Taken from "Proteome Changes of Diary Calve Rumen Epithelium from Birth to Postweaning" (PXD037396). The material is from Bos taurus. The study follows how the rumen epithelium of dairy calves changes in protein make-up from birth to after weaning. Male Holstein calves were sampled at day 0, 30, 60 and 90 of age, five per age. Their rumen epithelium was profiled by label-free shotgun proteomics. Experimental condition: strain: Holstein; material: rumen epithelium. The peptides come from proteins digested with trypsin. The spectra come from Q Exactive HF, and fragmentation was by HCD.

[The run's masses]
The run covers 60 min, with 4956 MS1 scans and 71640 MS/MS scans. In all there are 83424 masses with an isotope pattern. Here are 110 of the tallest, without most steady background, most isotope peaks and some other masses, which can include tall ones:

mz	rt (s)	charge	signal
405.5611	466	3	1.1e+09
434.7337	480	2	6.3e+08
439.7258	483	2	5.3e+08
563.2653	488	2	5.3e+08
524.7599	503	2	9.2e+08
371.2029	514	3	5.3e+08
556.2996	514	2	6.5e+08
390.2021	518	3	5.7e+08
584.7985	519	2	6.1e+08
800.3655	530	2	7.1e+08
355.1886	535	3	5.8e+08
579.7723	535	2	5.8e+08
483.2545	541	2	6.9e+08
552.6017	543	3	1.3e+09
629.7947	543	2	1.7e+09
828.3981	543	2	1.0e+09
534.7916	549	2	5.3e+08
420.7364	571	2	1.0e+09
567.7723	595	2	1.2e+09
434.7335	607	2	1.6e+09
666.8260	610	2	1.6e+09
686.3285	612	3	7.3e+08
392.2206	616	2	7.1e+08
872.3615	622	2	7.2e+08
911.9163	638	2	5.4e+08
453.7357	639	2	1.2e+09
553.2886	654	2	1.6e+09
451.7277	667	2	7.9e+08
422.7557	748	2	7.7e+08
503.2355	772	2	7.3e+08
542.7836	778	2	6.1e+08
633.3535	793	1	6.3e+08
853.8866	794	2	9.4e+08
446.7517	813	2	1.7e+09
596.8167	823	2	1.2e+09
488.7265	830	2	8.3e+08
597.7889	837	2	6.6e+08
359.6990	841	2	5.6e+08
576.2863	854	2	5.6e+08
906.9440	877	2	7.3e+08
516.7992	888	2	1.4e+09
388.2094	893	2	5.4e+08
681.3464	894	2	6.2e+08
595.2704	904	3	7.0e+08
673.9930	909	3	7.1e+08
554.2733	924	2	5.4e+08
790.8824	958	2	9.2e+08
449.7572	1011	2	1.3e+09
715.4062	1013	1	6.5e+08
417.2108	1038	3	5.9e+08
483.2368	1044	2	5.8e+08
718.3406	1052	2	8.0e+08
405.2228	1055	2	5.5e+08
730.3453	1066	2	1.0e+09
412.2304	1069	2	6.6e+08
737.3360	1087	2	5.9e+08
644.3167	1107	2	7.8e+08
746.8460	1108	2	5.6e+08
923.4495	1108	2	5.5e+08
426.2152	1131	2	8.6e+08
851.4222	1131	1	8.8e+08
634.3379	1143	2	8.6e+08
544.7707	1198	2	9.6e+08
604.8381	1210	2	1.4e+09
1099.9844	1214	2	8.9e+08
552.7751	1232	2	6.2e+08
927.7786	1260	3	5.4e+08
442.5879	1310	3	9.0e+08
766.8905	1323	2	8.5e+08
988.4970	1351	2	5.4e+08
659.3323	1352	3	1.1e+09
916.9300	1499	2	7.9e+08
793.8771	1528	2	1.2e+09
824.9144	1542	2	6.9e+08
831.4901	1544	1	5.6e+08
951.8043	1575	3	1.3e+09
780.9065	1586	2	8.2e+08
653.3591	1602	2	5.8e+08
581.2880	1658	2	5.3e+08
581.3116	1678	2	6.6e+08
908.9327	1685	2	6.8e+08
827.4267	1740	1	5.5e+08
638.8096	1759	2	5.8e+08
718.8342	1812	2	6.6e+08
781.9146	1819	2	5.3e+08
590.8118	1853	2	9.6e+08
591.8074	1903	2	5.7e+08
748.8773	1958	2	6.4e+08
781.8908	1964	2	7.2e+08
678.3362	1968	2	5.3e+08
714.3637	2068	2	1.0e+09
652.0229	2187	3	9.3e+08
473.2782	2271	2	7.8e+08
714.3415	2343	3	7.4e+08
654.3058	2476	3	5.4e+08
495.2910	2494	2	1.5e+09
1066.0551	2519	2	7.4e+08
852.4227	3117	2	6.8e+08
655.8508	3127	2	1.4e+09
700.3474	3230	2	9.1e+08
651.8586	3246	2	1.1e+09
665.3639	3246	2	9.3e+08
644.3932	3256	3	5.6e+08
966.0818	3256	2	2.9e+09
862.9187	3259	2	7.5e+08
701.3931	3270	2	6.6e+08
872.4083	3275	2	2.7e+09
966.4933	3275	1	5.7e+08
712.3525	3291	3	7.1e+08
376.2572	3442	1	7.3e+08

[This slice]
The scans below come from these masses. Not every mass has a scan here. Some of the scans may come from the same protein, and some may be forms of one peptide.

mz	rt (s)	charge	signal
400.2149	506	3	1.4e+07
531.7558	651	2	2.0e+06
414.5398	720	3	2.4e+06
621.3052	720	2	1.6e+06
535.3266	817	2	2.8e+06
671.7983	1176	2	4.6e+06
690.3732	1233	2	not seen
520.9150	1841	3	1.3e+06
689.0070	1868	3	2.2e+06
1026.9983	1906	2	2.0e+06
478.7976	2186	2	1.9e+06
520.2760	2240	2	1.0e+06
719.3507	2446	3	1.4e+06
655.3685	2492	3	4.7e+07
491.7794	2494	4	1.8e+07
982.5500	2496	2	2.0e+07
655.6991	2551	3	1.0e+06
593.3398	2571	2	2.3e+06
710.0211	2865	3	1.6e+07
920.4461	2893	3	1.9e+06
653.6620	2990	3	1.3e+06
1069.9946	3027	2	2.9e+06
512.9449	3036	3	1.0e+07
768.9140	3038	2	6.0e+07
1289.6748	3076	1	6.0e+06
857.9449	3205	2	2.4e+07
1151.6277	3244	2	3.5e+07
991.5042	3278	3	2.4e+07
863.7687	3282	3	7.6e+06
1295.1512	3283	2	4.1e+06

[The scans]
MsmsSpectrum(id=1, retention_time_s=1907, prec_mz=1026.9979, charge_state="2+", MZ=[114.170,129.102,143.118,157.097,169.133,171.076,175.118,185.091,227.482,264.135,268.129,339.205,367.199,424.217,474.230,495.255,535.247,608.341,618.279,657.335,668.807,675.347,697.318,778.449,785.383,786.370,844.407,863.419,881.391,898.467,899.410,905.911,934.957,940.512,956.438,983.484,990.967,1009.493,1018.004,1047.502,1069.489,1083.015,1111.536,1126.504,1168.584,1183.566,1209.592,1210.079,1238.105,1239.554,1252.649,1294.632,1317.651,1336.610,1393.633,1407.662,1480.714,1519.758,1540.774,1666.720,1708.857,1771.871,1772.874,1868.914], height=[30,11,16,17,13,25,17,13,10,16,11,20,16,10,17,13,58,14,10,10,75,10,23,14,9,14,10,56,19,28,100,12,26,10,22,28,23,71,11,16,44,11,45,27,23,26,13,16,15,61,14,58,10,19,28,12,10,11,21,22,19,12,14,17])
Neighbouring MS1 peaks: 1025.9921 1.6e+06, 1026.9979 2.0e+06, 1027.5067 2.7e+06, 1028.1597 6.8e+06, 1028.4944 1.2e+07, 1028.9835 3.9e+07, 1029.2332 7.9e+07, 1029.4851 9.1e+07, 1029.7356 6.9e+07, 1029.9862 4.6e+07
Identified fragments: 157.097: a2, 175.118: y1, 185.091: b2, 264.135: b3-18, 934.957: y16^2+, 983.484: y17^2+, 1018.004: p-18^2+, 1317.651: y11, 1480.714: y12, 1771.871: y15, 1772.874: y15 M+1, 1868.914: y16
Candidates:
1. SPPGPHYETTQQLEALER | very likely, 90%
Protein: Laminin subunit alpha-5 (LAMA5, A0A3Q1MA79)

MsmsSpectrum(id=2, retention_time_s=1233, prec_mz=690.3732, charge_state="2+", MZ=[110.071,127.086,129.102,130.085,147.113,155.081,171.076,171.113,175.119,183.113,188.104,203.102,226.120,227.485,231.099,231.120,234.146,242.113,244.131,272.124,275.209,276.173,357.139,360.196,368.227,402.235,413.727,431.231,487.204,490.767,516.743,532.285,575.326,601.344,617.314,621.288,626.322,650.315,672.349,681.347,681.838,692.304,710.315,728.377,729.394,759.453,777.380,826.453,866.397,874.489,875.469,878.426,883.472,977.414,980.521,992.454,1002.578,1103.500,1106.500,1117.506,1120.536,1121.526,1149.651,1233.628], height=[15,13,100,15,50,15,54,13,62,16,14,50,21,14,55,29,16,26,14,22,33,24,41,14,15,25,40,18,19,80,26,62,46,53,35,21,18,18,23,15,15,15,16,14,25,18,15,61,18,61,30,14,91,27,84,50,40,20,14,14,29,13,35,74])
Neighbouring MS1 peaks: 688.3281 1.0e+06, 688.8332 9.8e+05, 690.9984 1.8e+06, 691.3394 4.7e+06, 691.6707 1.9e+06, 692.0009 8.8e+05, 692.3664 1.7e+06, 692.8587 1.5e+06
Identified fragments: 129.102: y1-18, 130.085: y1-17, 147.113: y1, 203.102: a2, 231.099: b2, 275.209: y2, 487.204: internal DIEE, 575.326: y9^2+, 617.314: b10^2+, 621.288: b5, 759.453: y6, 874.489: y7, 992.454: b8, 1002.578: y8, 1149.651: y9, 1233.628: b10
Candidates:
1. TEFKDIEEIKK | near certain, 99%
Protein: Gap junction beta-2 protein (GJB2, A2VE67)

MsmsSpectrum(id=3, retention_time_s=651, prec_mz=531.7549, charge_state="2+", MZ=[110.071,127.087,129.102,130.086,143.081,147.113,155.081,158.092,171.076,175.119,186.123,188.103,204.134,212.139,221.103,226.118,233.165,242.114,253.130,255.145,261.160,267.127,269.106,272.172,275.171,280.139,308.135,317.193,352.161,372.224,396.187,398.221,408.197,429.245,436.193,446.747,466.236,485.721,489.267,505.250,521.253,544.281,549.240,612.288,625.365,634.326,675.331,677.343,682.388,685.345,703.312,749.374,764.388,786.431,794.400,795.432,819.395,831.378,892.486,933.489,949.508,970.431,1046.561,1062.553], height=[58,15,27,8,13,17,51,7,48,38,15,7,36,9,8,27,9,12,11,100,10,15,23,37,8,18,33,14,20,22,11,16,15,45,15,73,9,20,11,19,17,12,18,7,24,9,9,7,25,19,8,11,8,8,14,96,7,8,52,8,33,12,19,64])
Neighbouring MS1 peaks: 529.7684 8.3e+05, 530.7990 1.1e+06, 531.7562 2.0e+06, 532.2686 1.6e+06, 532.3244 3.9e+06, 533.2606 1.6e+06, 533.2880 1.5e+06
Identified fragments: 110.071: immonium H, 129.102: y1-18, 130.086: y1-17, 147.113: y1, 269.106: b2, 280.139: y6-17^2+, 466.236: y9^2+, 489.267: y5, 794.400: y8
Candidates:
1. MHAFSPASSK | very likely, 90%
Protein: Laminin subunit alpha-5 (LAMA5, A0A3Q1MA79)

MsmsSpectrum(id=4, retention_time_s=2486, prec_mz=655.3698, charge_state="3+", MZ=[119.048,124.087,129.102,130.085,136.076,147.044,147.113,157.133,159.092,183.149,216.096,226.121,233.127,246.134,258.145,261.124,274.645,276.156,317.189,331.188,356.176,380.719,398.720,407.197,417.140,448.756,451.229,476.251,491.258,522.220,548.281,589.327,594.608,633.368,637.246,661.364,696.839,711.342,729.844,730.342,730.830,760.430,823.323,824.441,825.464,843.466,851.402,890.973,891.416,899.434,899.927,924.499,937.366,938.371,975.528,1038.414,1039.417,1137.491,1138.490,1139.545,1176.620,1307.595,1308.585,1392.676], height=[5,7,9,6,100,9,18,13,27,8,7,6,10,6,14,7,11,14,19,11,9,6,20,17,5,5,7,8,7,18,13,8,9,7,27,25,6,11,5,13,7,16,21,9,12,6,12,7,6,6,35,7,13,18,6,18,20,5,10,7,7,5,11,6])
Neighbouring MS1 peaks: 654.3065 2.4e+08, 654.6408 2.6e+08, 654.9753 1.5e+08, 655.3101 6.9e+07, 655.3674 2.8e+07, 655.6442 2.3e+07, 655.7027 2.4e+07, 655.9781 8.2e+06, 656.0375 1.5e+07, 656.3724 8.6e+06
Identified fragments: 129.102: y1-18, 130.085: y1-17, 147.113: y1, 157.133: a2, 476.251: y4, 589.327: y5, 843.466: b15-18^2+, 1176.620: y10
Candidates:
1. ALPQHLKPFETLLSQNK | very likely, 90%
Protein: Glutathione S-transferase P (GSTP1, P28801)

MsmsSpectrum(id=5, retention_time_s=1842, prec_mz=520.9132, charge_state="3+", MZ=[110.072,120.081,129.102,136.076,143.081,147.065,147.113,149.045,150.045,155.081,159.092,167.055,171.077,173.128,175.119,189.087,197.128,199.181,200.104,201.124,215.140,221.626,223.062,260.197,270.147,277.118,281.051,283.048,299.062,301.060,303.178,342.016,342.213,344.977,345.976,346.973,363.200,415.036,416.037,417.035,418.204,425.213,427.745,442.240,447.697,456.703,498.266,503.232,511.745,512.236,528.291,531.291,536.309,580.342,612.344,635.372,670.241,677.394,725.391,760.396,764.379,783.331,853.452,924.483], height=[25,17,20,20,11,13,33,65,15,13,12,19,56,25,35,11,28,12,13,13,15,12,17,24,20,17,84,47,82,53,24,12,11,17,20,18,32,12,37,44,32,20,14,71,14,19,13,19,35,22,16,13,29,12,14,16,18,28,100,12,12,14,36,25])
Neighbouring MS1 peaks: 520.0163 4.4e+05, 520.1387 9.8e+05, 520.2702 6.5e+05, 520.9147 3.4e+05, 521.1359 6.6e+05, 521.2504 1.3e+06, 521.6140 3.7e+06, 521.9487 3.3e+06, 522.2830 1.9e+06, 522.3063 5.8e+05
Identified fragments: 110.072: immonium H, 136.076: immonium Y, 175.119: y1, 303.178: y3, 418.204: y4, 531.291: y5, 670.241: b5-18, 760.396: y8, 783.331: b6-18
Candidates:
1. EEYEHLAASLDGAR | very likely, 90%
Protein: Laminin subunit alpha-5 (LAMA5, A0A3Q1MA79)

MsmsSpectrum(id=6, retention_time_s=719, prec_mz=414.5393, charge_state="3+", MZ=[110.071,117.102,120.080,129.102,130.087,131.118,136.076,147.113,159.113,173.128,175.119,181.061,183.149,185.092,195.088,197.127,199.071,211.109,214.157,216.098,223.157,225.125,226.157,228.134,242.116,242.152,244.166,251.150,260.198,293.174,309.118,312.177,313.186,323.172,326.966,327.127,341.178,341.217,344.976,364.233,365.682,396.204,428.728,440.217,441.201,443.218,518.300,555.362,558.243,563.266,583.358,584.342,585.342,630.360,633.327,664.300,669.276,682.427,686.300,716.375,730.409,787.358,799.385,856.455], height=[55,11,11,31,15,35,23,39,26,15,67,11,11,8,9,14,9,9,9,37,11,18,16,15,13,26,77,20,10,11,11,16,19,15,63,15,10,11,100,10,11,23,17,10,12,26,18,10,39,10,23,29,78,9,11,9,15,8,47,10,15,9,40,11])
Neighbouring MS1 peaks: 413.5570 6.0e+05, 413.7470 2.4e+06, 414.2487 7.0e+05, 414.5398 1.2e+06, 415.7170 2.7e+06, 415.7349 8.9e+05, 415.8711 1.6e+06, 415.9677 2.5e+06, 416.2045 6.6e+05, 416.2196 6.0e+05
Identified fragments: 110.071: immonium H, 175.119: y1, 211.109: b2-17, 228.134: b2, 312.177: y2, 443.218: b4, 558.243: y4, 563.266: y9-17^2+, 669.276: y5-17, 686.300: y5, 799.385: b7
Candidates:
1. VQSQLQDMHR | near certain, 99%
Protein: Laminin subunit alpha-5 (LAMA5, A0A3Q1MA79)

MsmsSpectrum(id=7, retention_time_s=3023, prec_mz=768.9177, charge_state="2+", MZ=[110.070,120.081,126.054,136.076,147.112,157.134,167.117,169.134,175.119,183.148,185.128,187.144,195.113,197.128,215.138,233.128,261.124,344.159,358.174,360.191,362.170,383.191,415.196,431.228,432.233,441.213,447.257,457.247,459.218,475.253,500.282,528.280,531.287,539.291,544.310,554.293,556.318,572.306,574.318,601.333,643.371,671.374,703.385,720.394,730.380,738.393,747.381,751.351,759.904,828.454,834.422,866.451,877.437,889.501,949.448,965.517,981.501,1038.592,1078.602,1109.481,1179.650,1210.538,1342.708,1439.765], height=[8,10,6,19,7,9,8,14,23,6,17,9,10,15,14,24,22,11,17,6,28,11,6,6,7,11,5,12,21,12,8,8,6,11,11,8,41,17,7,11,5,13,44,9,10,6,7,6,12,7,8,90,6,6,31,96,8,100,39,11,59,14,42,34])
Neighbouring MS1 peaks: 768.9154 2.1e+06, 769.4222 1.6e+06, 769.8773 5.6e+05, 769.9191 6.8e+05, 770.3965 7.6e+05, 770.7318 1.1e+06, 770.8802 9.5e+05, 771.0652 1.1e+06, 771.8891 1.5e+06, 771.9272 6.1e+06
Identified fragments: 120.081: immonium F, 136.076: immonium Y, 167.117: a2, 169.134: internal PV-28, 175.119: y1, 187.144: internal TI-28, 195.113: b2, 197.128: internal PV, 215.138: internal TI, 233.128: internal PY-28, 261.124: internal PY, 344.159: internal PYT-18, 358.174: b3, 362.170: internal PYT, 431.228: a4, 441.213: b4-18, 459.218: b4, 475.253: internal PYTI, 531.287: y9-17^2+, 539.291: y5-17, 544.310: a5, 554.293: b5-18, 556.318: y5, 572.306: b5, 574.318: internal PYTIV, 671.374: b6, 703.385: y6, 759.904: p-18^2+, 866.451: y7, 965.517: y8, 981.501: b8, 1078.602: y9, 1179.650: y10, 1342.708: y11, 1439.765: y12
Candidates:
1. PPYTIVYFPVQGR | near certain, 99%
Protein: Glutathione S-transferase P (GSTP1, P28801)

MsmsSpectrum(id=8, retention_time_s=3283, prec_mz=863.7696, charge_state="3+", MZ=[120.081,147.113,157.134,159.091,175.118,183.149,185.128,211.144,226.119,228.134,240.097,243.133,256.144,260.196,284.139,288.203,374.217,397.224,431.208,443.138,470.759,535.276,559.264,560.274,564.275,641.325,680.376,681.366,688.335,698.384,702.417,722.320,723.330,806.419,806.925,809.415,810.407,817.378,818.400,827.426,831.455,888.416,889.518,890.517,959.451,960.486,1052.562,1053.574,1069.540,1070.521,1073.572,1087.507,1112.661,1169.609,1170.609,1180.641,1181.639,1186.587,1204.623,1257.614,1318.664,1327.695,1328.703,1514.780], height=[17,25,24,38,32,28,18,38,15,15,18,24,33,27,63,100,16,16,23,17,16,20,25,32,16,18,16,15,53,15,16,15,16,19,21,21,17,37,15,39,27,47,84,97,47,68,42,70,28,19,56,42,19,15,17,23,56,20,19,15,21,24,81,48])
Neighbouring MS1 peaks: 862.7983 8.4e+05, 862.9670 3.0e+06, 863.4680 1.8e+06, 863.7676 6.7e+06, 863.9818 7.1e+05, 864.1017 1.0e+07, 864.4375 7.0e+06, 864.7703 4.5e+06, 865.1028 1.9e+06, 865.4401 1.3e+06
Identified fragments: 157.134: a2, 175.118: y1, 185.128: b2, 374.217: y3, 560.274: y5, 641.325: b7, 688.335: y7, 806.419: y16^2+, 806.925: y16^2+ M+1, 817.378: y8, 888.416: y9, 959.451: y10, 1087.507: y11, 1186.587: y12, 1204.623: b12, 1257.614: y13
Candidates:
1. AIEAANAYSSILQAVQAAEGAADQAR | near certain, 99%
Protein: Laminin subunit alpha-5 (LAMA5, A0A3Q1MA79)

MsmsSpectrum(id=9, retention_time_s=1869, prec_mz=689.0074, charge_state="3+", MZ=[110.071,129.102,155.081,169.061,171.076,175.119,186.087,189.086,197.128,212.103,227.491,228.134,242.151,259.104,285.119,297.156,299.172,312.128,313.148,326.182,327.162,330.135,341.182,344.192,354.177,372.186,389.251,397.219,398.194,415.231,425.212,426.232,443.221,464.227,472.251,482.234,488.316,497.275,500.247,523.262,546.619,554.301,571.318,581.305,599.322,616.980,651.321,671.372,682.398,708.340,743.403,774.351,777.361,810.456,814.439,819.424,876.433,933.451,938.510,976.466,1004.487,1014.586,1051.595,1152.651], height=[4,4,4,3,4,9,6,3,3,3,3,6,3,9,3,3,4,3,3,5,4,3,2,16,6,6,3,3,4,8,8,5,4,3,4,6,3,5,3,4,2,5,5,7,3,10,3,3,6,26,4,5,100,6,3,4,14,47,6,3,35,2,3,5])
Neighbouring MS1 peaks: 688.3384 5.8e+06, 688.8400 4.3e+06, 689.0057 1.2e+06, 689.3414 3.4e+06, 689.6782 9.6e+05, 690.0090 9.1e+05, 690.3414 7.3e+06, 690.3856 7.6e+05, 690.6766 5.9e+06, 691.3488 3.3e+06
Identified fragments: 110.071: immonium H, 175.119: y1, 189.086: a2, 389.251: y3, 397.219: y7-17^2+, 488.316: y4, 616.980: y17^3+, 682.398: y6, 810.456: y7, 819.424: y14^2+, 876.433: y16^2+, 938.510: y8, 1051.595: y9, 1152.651: y10
Candidates:
1. ESPGGPC(cam)EVTLQQGHVTLR | very likely, 90%
Protein: Laminin subunit alpha-5 (LAMA5, A0A3Q1MA79)

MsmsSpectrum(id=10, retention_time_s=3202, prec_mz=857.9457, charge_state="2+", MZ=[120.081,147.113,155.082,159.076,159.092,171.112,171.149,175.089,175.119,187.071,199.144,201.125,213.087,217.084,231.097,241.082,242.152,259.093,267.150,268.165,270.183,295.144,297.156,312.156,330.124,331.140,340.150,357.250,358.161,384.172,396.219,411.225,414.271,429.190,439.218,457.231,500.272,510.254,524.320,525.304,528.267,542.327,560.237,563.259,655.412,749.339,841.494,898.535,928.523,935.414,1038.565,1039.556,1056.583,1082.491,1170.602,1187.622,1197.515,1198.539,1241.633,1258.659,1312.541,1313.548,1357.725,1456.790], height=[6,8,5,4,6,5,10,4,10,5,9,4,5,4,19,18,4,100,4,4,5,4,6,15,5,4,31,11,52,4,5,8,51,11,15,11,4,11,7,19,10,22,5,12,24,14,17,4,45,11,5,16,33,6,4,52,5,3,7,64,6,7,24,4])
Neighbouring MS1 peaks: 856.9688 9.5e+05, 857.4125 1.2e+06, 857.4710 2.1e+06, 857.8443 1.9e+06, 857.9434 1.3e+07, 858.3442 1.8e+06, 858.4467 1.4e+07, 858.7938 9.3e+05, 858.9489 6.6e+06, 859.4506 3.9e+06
Identified fragments: 147.113: y1, 155.082: internal GP, 159.092: immonium W, 171.112: internal VA, 171.149: internal VV-28, 199.144: internal VV, 231.097: a2, 241.082: b2-18, 242.152: internal LQ, 259.093: b2, 268.165: internal GPL, 270.183: internal VVA, 340.150: b3-18, 357.250: y3, 358.161: b3, 414.271: y4, 439.218: b4-18, 457.231: b4, 500.272: a5, 510.254: b5-18, 525.304: y5-17, 528.267: b5, 542.327: y5, 655.412: y6, 841.494: y7, 928.523: y8, 1038.565: y9-18, 1039.556: y9-17, 1056.583: y9, 1170.602: y10-17, 1187.622: y10, 1241.633: y11-17, 1258.659: y11, 1357.725: y12, 1456.790: y13
Candidates:
1. EEVVAMQSWLQGPLK | near certain, 99%
Protein: Glutathione S-transferase P (GSTP1, P28801)
Looks chimeric with: GESEDDFWWC(cam)IDR [z=2] - 175.119: y1, 187.071: b2, 563.259: y4, 749.339: y5, 935.414: y6, 1082.491: y7, 1197.515: y8, 1312.541: y9

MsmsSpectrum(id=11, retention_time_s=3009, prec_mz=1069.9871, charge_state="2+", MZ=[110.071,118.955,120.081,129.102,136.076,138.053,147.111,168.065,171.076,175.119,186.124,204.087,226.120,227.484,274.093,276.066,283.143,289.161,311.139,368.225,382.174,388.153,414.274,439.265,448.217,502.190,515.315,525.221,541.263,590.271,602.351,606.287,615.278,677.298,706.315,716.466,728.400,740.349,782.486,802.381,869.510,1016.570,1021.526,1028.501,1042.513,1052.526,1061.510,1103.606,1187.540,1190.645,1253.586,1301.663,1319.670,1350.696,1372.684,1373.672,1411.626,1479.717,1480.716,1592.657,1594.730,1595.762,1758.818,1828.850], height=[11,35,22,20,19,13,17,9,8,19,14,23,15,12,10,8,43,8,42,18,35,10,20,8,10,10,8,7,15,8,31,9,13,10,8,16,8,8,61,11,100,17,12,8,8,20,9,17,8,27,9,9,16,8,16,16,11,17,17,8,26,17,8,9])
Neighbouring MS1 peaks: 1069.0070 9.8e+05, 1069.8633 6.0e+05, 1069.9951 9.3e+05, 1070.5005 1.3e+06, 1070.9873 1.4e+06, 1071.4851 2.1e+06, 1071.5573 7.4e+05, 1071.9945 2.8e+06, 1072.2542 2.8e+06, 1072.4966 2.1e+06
Identified fragments: 120.081: immonium F, 129.102: y1-18, 136.076: immonium Y, 147.111: y1, 276.066: internal DC(cam), 283.143: a2, 311.139: b2, 382.174: b3, 414.274: y4, 515.315: y5, 602.351: y6, 740.349: y14^2+, 869.510: y9, 1016.570: y10, 1103.606: y11, 1190.645: y12, 1301.663: y13-18, 1319.670: y13, 1479.717: y14, 1480.716: y14 M+1, 1594.730: y15, 1828.850: y17
Candidates:
1. YFAYDC(cam)ESSFPGISTGPIK | near certain, 99%
Protein: Laminin subunit beta-1 (LAMB1, F1MNT4)

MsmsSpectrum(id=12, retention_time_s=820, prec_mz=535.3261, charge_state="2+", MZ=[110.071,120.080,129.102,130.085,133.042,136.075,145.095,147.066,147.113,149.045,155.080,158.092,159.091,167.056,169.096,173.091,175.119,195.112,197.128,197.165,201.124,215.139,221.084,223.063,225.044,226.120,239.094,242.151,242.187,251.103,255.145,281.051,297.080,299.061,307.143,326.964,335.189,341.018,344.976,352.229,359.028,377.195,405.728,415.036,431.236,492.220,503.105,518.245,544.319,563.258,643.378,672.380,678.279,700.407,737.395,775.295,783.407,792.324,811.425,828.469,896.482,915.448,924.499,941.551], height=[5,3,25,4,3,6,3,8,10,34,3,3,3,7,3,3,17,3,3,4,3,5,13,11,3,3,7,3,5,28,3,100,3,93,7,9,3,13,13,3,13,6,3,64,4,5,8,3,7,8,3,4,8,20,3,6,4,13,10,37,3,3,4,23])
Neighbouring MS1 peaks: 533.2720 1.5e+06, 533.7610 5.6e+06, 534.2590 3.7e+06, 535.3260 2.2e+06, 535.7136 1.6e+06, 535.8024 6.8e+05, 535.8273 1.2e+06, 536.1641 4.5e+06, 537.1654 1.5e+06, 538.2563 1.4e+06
Identified fragments: 158.092: y1-17, 175.119: y1, 242.187: b2, 431.236: y3, 544.319: y4, 700.407: y6, 828.469: y7, 941.551: y8
Candidates:
1. KLQGVLQQR | near certain, 99%
Protein: Heat shock protein 75 kDa, mitochondrial (TRAP1, Q2TBI4)
Looks chimeric with: DYNDADMAR [z=2] - 377.195: y3, 492.220: y4, 563.258: y5, 792.324: y7

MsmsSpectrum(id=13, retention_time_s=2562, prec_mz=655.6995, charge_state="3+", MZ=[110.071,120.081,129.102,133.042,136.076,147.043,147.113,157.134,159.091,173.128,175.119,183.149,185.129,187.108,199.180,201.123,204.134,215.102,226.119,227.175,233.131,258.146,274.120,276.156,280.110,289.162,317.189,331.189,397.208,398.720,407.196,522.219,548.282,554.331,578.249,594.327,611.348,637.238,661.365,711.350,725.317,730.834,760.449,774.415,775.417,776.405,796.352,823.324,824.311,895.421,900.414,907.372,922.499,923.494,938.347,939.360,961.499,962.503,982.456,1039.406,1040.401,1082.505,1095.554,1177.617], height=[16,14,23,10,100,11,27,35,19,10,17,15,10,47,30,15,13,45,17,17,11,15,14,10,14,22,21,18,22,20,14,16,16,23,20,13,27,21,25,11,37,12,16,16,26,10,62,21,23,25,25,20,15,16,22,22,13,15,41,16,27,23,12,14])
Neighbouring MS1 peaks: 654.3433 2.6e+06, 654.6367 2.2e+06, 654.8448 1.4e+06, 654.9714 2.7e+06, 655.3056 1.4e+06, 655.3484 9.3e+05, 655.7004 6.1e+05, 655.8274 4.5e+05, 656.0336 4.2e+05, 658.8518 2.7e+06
Identified fragments: -
Candidates: no reliable match

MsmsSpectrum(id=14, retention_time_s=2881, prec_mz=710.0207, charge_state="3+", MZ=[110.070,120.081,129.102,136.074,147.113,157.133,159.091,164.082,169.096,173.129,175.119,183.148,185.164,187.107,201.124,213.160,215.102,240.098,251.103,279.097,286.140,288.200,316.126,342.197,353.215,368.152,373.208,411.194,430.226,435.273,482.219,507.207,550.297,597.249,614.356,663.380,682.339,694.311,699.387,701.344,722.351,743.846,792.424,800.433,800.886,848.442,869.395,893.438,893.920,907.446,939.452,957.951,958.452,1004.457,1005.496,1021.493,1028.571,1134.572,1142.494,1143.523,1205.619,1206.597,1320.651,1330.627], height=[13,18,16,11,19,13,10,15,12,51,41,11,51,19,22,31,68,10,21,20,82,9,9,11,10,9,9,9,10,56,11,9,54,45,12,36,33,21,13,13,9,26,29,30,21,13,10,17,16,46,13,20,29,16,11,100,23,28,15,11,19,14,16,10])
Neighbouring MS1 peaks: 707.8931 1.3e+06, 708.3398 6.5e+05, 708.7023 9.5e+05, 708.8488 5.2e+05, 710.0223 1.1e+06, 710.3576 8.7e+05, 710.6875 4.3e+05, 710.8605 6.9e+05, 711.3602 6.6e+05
Identified fragments: 159.091: immonium W, 175.119: y1, 185.164: a2, 213.160: b2, 342.197: b3, 694.311: y12^2+, 699.387: y6, 743.846: y13^2+, 893.438: y15^2+, 957.951: y16^2+, 958.452: y16^2+ M+1
Candidates:
1. LVEWIVMQC(cam)GPDVGRPDR via the M+1 peak | likely, 80%
Protein: Transgelin (TAGLN, Q9TS87), if the peptide is right

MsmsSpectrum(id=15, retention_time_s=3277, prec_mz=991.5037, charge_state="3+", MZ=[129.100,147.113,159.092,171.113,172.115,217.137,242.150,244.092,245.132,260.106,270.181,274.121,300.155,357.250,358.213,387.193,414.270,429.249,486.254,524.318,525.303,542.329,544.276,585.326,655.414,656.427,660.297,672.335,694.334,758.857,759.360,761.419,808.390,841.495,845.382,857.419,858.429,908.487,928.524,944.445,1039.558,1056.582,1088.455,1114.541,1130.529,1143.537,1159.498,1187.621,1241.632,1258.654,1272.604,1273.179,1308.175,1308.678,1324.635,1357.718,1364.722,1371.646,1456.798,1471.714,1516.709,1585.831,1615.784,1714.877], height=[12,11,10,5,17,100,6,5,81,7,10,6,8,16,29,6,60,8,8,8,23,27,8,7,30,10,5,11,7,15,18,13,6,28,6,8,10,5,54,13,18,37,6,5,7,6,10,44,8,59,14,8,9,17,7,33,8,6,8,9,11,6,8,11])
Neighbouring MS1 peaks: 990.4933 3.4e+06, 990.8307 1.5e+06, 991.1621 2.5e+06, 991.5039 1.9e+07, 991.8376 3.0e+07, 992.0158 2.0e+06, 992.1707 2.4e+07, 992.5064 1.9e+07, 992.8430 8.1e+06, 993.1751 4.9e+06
Relative to scan 10, this peptide measures about 1257.61 Da heavier. Shared peaks include scan 10's y6, y7, y8, y9, y10, y11, y12 and y13. Moved by the same mass: scan 10's b2 to 1516.709 (b13 here), b3 to 1615.784 (b14 here).
Identified fragments: 147.113: y1, 159.092: immonium W, 171.113: internal VA, 217.137: a2, 242.150: internal LQ, 244.092: internal DQ, 245.132: b2, 260.106: internal MQ, 270.181: internal VVA, 274.121: internal SW, 300.155: internal LAD, 357.250: y3, 358.213: b3, 414.270: y4, 429.249: b4, 486.254: internal KEEV, 525.303: y5-17, 542.329: y5, 544.276: b5, 655.414: y6, 672.335: b6, 694.334: b12^2+, 758.857: b13^2+, 759.360: b13^2+ M+1, 808.390: b14^2+, 841.495: y7, 857.419: b8, 928.524: y8, 944.445: b9, 1039.558: y9-17, 1056.582: y9, 1130.529: b10, 1187.621: y10, 1241.632: y11-17, 1258.654: y11, 1357.718: y12, 1456.798: y13, 1516.709: b13, 1585.831: y14, 1615.784: b14
Candidates:
1. MLLADQGQSWKEEVVAMQSWLQGPLK | near certain, 99%
Protein: Glutathione S-transferase P (GSTP1, P28801)

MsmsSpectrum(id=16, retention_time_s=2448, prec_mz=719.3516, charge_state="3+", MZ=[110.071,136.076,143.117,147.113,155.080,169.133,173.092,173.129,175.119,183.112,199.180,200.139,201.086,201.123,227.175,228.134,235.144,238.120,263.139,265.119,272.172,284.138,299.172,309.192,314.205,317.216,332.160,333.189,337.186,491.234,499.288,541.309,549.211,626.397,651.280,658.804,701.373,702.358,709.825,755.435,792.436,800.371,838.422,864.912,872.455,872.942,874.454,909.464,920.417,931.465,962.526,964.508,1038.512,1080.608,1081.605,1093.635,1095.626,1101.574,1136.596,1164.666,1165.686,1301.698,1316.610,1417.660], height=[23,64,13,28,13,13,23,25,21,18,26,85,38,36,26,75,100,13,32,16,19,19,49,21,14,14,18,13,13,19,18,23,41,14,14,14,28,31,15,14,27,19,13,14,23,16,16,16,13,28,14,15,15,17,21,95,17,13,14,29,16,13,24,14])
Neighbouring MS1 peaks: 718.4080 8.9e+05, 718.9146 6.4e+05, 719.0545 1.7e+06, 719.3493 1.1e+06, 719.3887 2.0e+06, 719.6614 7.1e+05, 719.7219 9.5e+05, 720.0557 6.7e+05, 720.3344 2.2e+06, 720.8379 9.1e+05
Identified fragments: 136.076: immonium Y, 147.113: y1, 235.144: a2, 263.139: b2, 314.205: internal SLI, 332.160: b3-18, 658.804: y11^2+, 838.422: y7, 909.464: y8, 1038.512: y9, 1316.610: y11, 1417.660: y12
Candidates:
1. YVSLIYTN(deam)YEAGKEDYVK | very likely, 85%
Protein: Glutathione S-transferase P (GSTP1, P28801)

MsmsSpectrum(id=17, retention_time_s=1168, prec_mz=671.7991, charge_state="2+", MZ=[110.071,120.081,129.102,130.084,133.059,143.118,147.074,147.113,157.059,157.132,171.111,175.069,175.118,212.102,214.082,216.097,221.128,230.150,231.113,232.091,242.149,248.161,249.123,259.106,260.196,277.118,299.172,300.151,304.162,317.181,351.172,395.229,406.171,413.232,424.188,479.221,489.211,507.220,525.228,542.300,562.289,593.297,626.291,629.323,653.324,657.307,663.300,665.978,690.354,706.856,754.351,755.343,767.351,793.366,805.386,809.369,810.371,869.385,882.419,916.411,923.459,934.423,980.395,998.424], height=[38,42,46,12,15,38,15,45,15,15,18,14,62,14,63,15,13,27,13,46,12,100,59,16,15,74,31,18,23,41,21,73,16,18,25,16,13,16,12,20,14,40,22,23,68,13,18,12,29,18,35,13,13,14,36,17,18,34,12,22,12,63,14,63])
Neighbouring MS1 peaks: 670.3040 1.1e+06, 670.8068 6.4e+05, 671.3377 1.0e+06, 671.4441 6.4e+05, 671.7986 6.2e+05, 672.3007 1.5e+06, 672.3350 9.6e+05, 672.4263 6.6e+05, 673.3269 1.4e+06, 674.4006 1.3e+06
Identified fragments: -
Candidates: unidentified

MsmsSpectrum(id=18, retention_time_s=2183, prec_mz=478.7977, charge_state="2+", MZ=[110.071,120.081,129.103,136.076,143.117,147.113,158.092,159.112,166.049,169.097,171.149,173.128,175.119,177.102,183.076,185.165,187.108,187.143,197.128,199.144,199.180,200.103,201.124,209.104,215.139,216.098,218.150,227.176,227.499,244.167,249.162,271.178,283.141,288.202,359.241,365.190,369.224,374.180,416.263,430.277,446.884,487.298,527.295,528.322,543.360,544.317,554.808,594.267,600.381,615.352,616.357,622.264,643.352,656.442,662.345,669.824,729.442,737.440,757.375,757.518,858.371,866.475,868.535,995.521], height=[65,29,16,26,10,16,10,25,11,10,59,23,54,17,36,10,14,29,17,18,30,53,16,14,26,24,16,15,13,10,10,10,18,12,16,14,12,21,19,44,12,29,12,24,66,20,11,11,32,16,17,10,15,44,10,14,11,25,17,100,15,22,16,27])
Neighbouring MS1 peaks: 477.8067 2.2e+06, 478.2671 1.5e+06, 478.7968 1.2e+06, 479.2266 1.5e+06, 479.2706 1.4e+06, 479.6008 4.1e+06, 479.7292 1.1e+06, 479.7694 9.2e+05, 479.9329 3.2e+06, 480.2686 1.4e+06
Identified fragments: 158.092: y1-17, 175.119: y1, 183.076: b2-17, 200.103: b2, 271.178: y2-17, 283.141: b3-18, 288.202: y2, 359.241: y3, 430.277: y4, 543.360: y5, 656.442: y6
Candidates:
1. AQTLLAAIR | near certain, 99%
Protein: Laminin subunit alpha-5 (LAMA5, A0A3Q1MA79)

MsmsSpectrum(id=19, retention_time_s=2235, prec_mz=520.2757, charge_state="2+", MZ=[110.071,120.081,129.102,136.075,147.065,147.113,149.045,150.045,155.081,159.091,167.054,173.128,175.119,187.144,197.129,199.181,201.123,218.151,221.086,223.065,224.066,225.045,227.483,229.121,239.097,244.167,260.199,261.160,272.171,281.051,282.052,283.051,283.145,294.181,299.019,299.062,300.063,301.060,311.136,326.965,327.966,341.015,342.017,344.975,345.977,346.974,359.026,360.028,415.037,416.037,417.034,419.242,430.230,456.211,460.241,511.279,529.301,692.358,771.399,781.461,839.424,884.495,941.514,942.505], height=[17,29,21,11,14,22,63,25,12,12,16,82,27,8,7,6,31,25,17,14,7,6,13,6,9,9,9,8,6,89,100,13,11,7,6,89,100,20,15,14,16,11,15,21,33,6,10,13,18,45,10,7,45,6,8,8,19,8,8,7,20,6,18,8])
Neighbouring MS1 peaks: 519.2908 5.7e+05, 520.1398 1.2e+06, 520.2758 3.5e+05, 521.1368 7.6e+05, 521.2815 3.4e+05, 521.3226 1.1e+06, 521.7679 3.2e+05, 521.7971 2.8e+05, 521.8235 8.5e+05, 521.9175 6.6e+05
Identified fragments: 120.081: immonium F, 129.102: y1-18, 136.075: immonium Y, 147.113: y1, 173.128: a2, 201.123: b2, 218.151: y2, 430.230: y4, 511.279: p-18^2+, 529.301: y5, 692.358: y6, 839.424: y7
Candidates:
1. SIFYVPDAK | near certain, 99%
Protein: Heat shock protein 75 kDa, mitochondrial (TRAP1, Q2TBI4)

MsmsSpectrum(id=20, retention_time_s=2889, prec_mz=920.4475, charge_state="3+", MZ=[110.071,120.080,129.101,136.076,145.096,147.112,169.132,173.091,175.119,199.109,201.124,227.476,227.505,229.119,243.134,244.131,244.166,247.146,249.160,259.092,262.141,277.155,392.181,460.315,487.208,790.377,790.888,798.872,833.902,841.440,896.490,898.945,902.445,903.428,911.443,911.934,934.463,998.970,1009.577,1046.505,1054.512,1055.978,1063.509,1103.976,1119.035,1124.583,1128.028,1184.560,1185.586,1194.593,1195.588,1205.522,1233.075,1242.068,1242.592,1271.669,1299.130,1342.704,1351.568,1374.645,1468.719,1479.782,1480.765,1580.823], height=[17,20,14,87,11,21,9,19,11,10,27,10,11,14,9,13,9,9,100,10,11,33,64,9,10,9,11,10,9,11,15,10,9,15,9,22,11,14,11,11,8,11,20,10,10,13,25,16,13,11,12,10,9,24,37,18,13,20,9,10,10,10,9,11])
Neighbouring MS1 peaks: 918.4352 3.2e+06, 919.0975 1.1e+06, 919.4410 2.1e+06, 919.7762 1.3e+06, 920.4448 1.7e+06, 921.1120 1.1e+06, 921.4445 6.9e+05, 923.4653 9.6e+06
Identified fragments: 110.071: immonium H, 120.080: immonium F, 129.101: y1-18, 136.076: immonium Y, 147.112: y1, 201.124: internal SI, 229.119: internal LD, 243.134: internal LE, 249.160: a2, 259.092: internal EE, 277.155: b2, 392.181: b3, 460.315: y4, 841.440: y15^2+, 896.490: y8, 898.945: y16^2+, 934.463: y17^2+, 1009.577: y9, 1054.512: y19-18^2+, 1063.509: y19^2+, 1119.035: y20-18^2+, 1128.028: y20^2+, 1184.560: y21^2+, 1233.075: y22-18^2+, 1242.068: y22^2+, 1271.669: y11, 1342.704: y12, 1479.782: y13, 1580.823: y14
Candidates:
1. YLDLEEEADTTHAFDLGQNHSILK | near certain, 99%
Protein: BAG family molecular chaperone regulator 5 (BAG5, Q2TA08)

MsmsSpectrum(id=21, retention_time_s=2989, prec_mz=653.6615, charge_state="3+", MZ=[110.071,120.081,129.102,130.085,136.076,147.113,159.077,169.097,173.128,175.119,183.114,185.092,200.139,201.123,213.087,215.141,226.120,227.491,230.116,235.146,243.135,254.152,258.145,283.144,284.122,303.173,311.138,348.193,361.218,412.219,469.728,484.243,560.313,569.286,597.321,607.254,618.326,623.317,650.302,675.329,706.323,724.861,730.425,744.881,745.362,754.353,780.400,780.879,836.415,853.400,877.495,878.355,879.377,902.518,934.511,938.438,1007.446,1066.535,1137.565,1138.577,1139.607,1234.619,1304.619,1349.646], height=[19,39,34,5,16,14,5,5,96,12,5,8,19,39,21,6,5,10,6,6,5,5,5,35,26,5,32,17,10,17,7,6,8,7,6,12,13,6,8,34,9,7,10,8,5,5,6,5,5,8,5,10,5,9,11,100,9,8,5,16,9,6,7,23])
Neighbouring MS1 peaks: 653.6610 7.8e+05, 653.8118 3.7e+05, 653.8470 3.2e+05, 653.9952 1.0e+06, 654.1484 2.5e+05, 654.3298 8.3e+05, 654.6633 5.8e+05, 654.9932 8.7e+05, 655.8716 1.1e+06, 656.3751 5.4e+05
Relative to scan 19, this peptide measures about 919.43 Da heavier. The peaks in common include scan 19's b2. Shifted by that mass: that scan's y1 to 1066.535 (y9 here), y2 to 1137.565 (y10 here), y4 to 1349.646 (y12 here).
Identified fragments: 120.081: immonium F, 136.076: immonium Y, 173.128: a2, 175.119: y1, 183.114: b2-18, 185.092: internal PS, 200.139: internal AK, 201.123: b2, 213.087: internal PD, 230.116: y4-17^2+, 283.144: internal FY-28, 284.122: internal PDA, 311.138: internal FY, 348.193: b3, 361.218: y3, 412.219: internal PDAK, 469.728: y8^2+, 569.286: y10^2+, 623.317: y5, 675.329: y12^2+, 724.861: y13^2+, 754.353: y6, 938.438: y8, 1066.535: y9, 1137.565: y10, 1349.646: y12
Candidates:
1. SIFYVPDAKPSMFDVSR | near certain, 99%
Protein: Heat shock protein 75 kDa, mitochondrial (TRAP1, Q2TBI4)

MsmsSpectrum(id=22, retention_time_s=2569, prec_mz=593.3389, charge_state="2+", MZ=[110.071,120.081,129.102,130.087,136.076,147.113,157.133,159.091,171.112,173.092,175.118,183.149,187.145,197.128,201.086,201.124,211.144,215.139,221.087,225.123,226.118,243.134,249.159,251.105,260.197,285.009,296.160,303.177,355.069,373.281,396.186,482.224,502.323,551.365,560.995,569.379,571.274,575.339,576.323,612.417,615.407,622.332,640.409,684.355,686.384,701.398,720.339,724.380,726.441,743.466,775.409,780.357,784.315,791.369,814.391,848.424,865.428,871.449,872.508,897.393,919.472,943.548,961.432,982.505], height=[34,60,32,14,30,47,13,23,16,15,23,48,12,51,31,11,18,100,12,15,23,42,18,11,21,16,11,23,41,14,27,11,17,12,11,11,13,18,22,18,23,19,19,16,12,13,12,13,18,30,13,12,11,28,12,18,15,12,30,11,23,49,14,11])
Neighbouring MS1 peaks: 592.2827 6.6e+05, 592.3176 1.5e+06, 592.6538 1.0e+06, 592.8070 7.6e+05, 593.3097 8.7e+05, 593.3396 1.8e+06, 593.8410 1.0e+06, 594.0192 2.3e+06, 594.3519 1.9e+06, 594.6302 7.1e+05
Identified fragments: 129.102: y1-18, 130.087: y1-17, 147.113: y1, 215.139: a2, 225.123: b2-18, 243.134: b2, 260.197: y2, 296.160: b3-18, 373.281: y3, 502.323: y4, 571.274: b5, 615.407: y5, 684.355: b6, 726.441: y6-17, 743.466: y6, 872.508: y7, 943.548: y8
Candidates:
1. ELAEQLELIK | near certain, 99%
Protein: Laminin subunit beta-1 (LAMB1, F1MNT4)

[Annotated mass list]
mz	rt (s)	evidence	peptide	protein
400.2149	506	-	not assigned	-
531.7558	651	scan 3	MHAFSPASSK	LAMA5
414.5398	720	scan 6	VQSQLQDMHR	LAMA5
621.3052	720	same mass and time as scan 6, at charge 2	VQSQLQDMHR	LAMA5
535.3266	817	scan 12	KLQGVLQQR	TRAP1
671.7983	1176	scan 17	not assigned	-
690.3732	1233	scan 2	TEFKDIEEIKK	GJB2
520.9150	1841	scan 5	EEYEHLAASLDGAR	LAMA5
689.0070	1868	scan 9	ESPGGPC(cam)EVTLQQGHVTLR	LAMA5
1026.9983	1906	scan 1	SPPGPHYETTQQLEALER	LAMA5
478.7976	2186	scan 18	AQTLLAAIR	LAMA5
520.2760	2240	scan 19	SIFYVPDAK	TRAP1
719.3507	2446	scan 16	YVSLIYTN(deam)YEAGKEDYVK	GSTP1
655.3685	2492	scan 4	ALPQHLKPFETLLSQNK	GSTP1
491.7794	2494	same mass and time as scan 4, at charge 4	ALPQHLKPFETLLSQNK	GSTP1
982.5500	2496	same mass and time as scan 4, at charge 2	ALPQHLKPFETLLSQNK	GSTP1
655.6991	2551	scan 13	not assigned	-
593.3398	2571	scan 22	ELAEQLELIK	LAMB1
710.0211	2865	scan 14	LVEWIVMQC(cam)GPDVGRPDR via the M+1 peak (uncertain)	TAGLN, if the peptide is right
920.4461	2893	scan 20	YLDLEEEADTTHAFDLGQNHSILK	BAG5
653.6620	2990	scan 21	SIFYVPDAKPSMFDVSR	TRAP1
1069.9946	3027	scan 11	YFAYDC(cam)ESSFPGISTGPIK	LAMB1
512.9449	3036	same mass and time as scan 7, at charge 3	PPYTIVYFPVQGR	GSTP1
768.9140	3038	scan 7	PPYTIVYFPVQGR	GSTP1
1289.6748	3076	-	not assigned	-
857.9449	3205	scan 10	EEVVAMQSWLQGPLK	GSTP1
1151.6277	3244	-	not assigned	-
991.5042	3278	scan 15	MLLADQGQSWKEEVVAMQSWLQGPLK	GSTP1
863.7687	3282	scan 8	AIEAANAYSSILQAVQAAEGAADQAR	LAMA5
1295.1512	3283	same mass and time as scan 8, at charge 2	AIEAANAYSSILQAVQAAEGAADQAR	LAMA5

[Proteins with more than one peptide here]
- Scans 1, 3, 5, 6, 8, 9 and 18: 7 peptides of Laminin subunit alpha-5 (LAMA5, A0A3Q1MA79). These scans cover residues 2212-2229, 2266-2274, 2443-2456, 2463-2472, 2509-2534, 2637-2646 and 3159-3177 of its 3686 residues.
- Scans 4, 7, 10, 15 and 16: 5 peptides of Glutathione S-transferase P (GSTP1, P28801). These scans cover residues 2-14, 20-45 and 104-138 of its 210 residues.
- Scans 11 and 22: 2 peptides of Laminin subunit beta-1 (LAMB1, F1MNT4). These scans cover residues 165-183 and 1301-1310 of its 1786 residues.
- Scans 12, 19 and 21: 3 peptides of Heat shock protein 75 kDa, mitochondrial (TRAP1, Q2TBI4). These scans cover residues 340-356 and 412-420 of its 703 residues.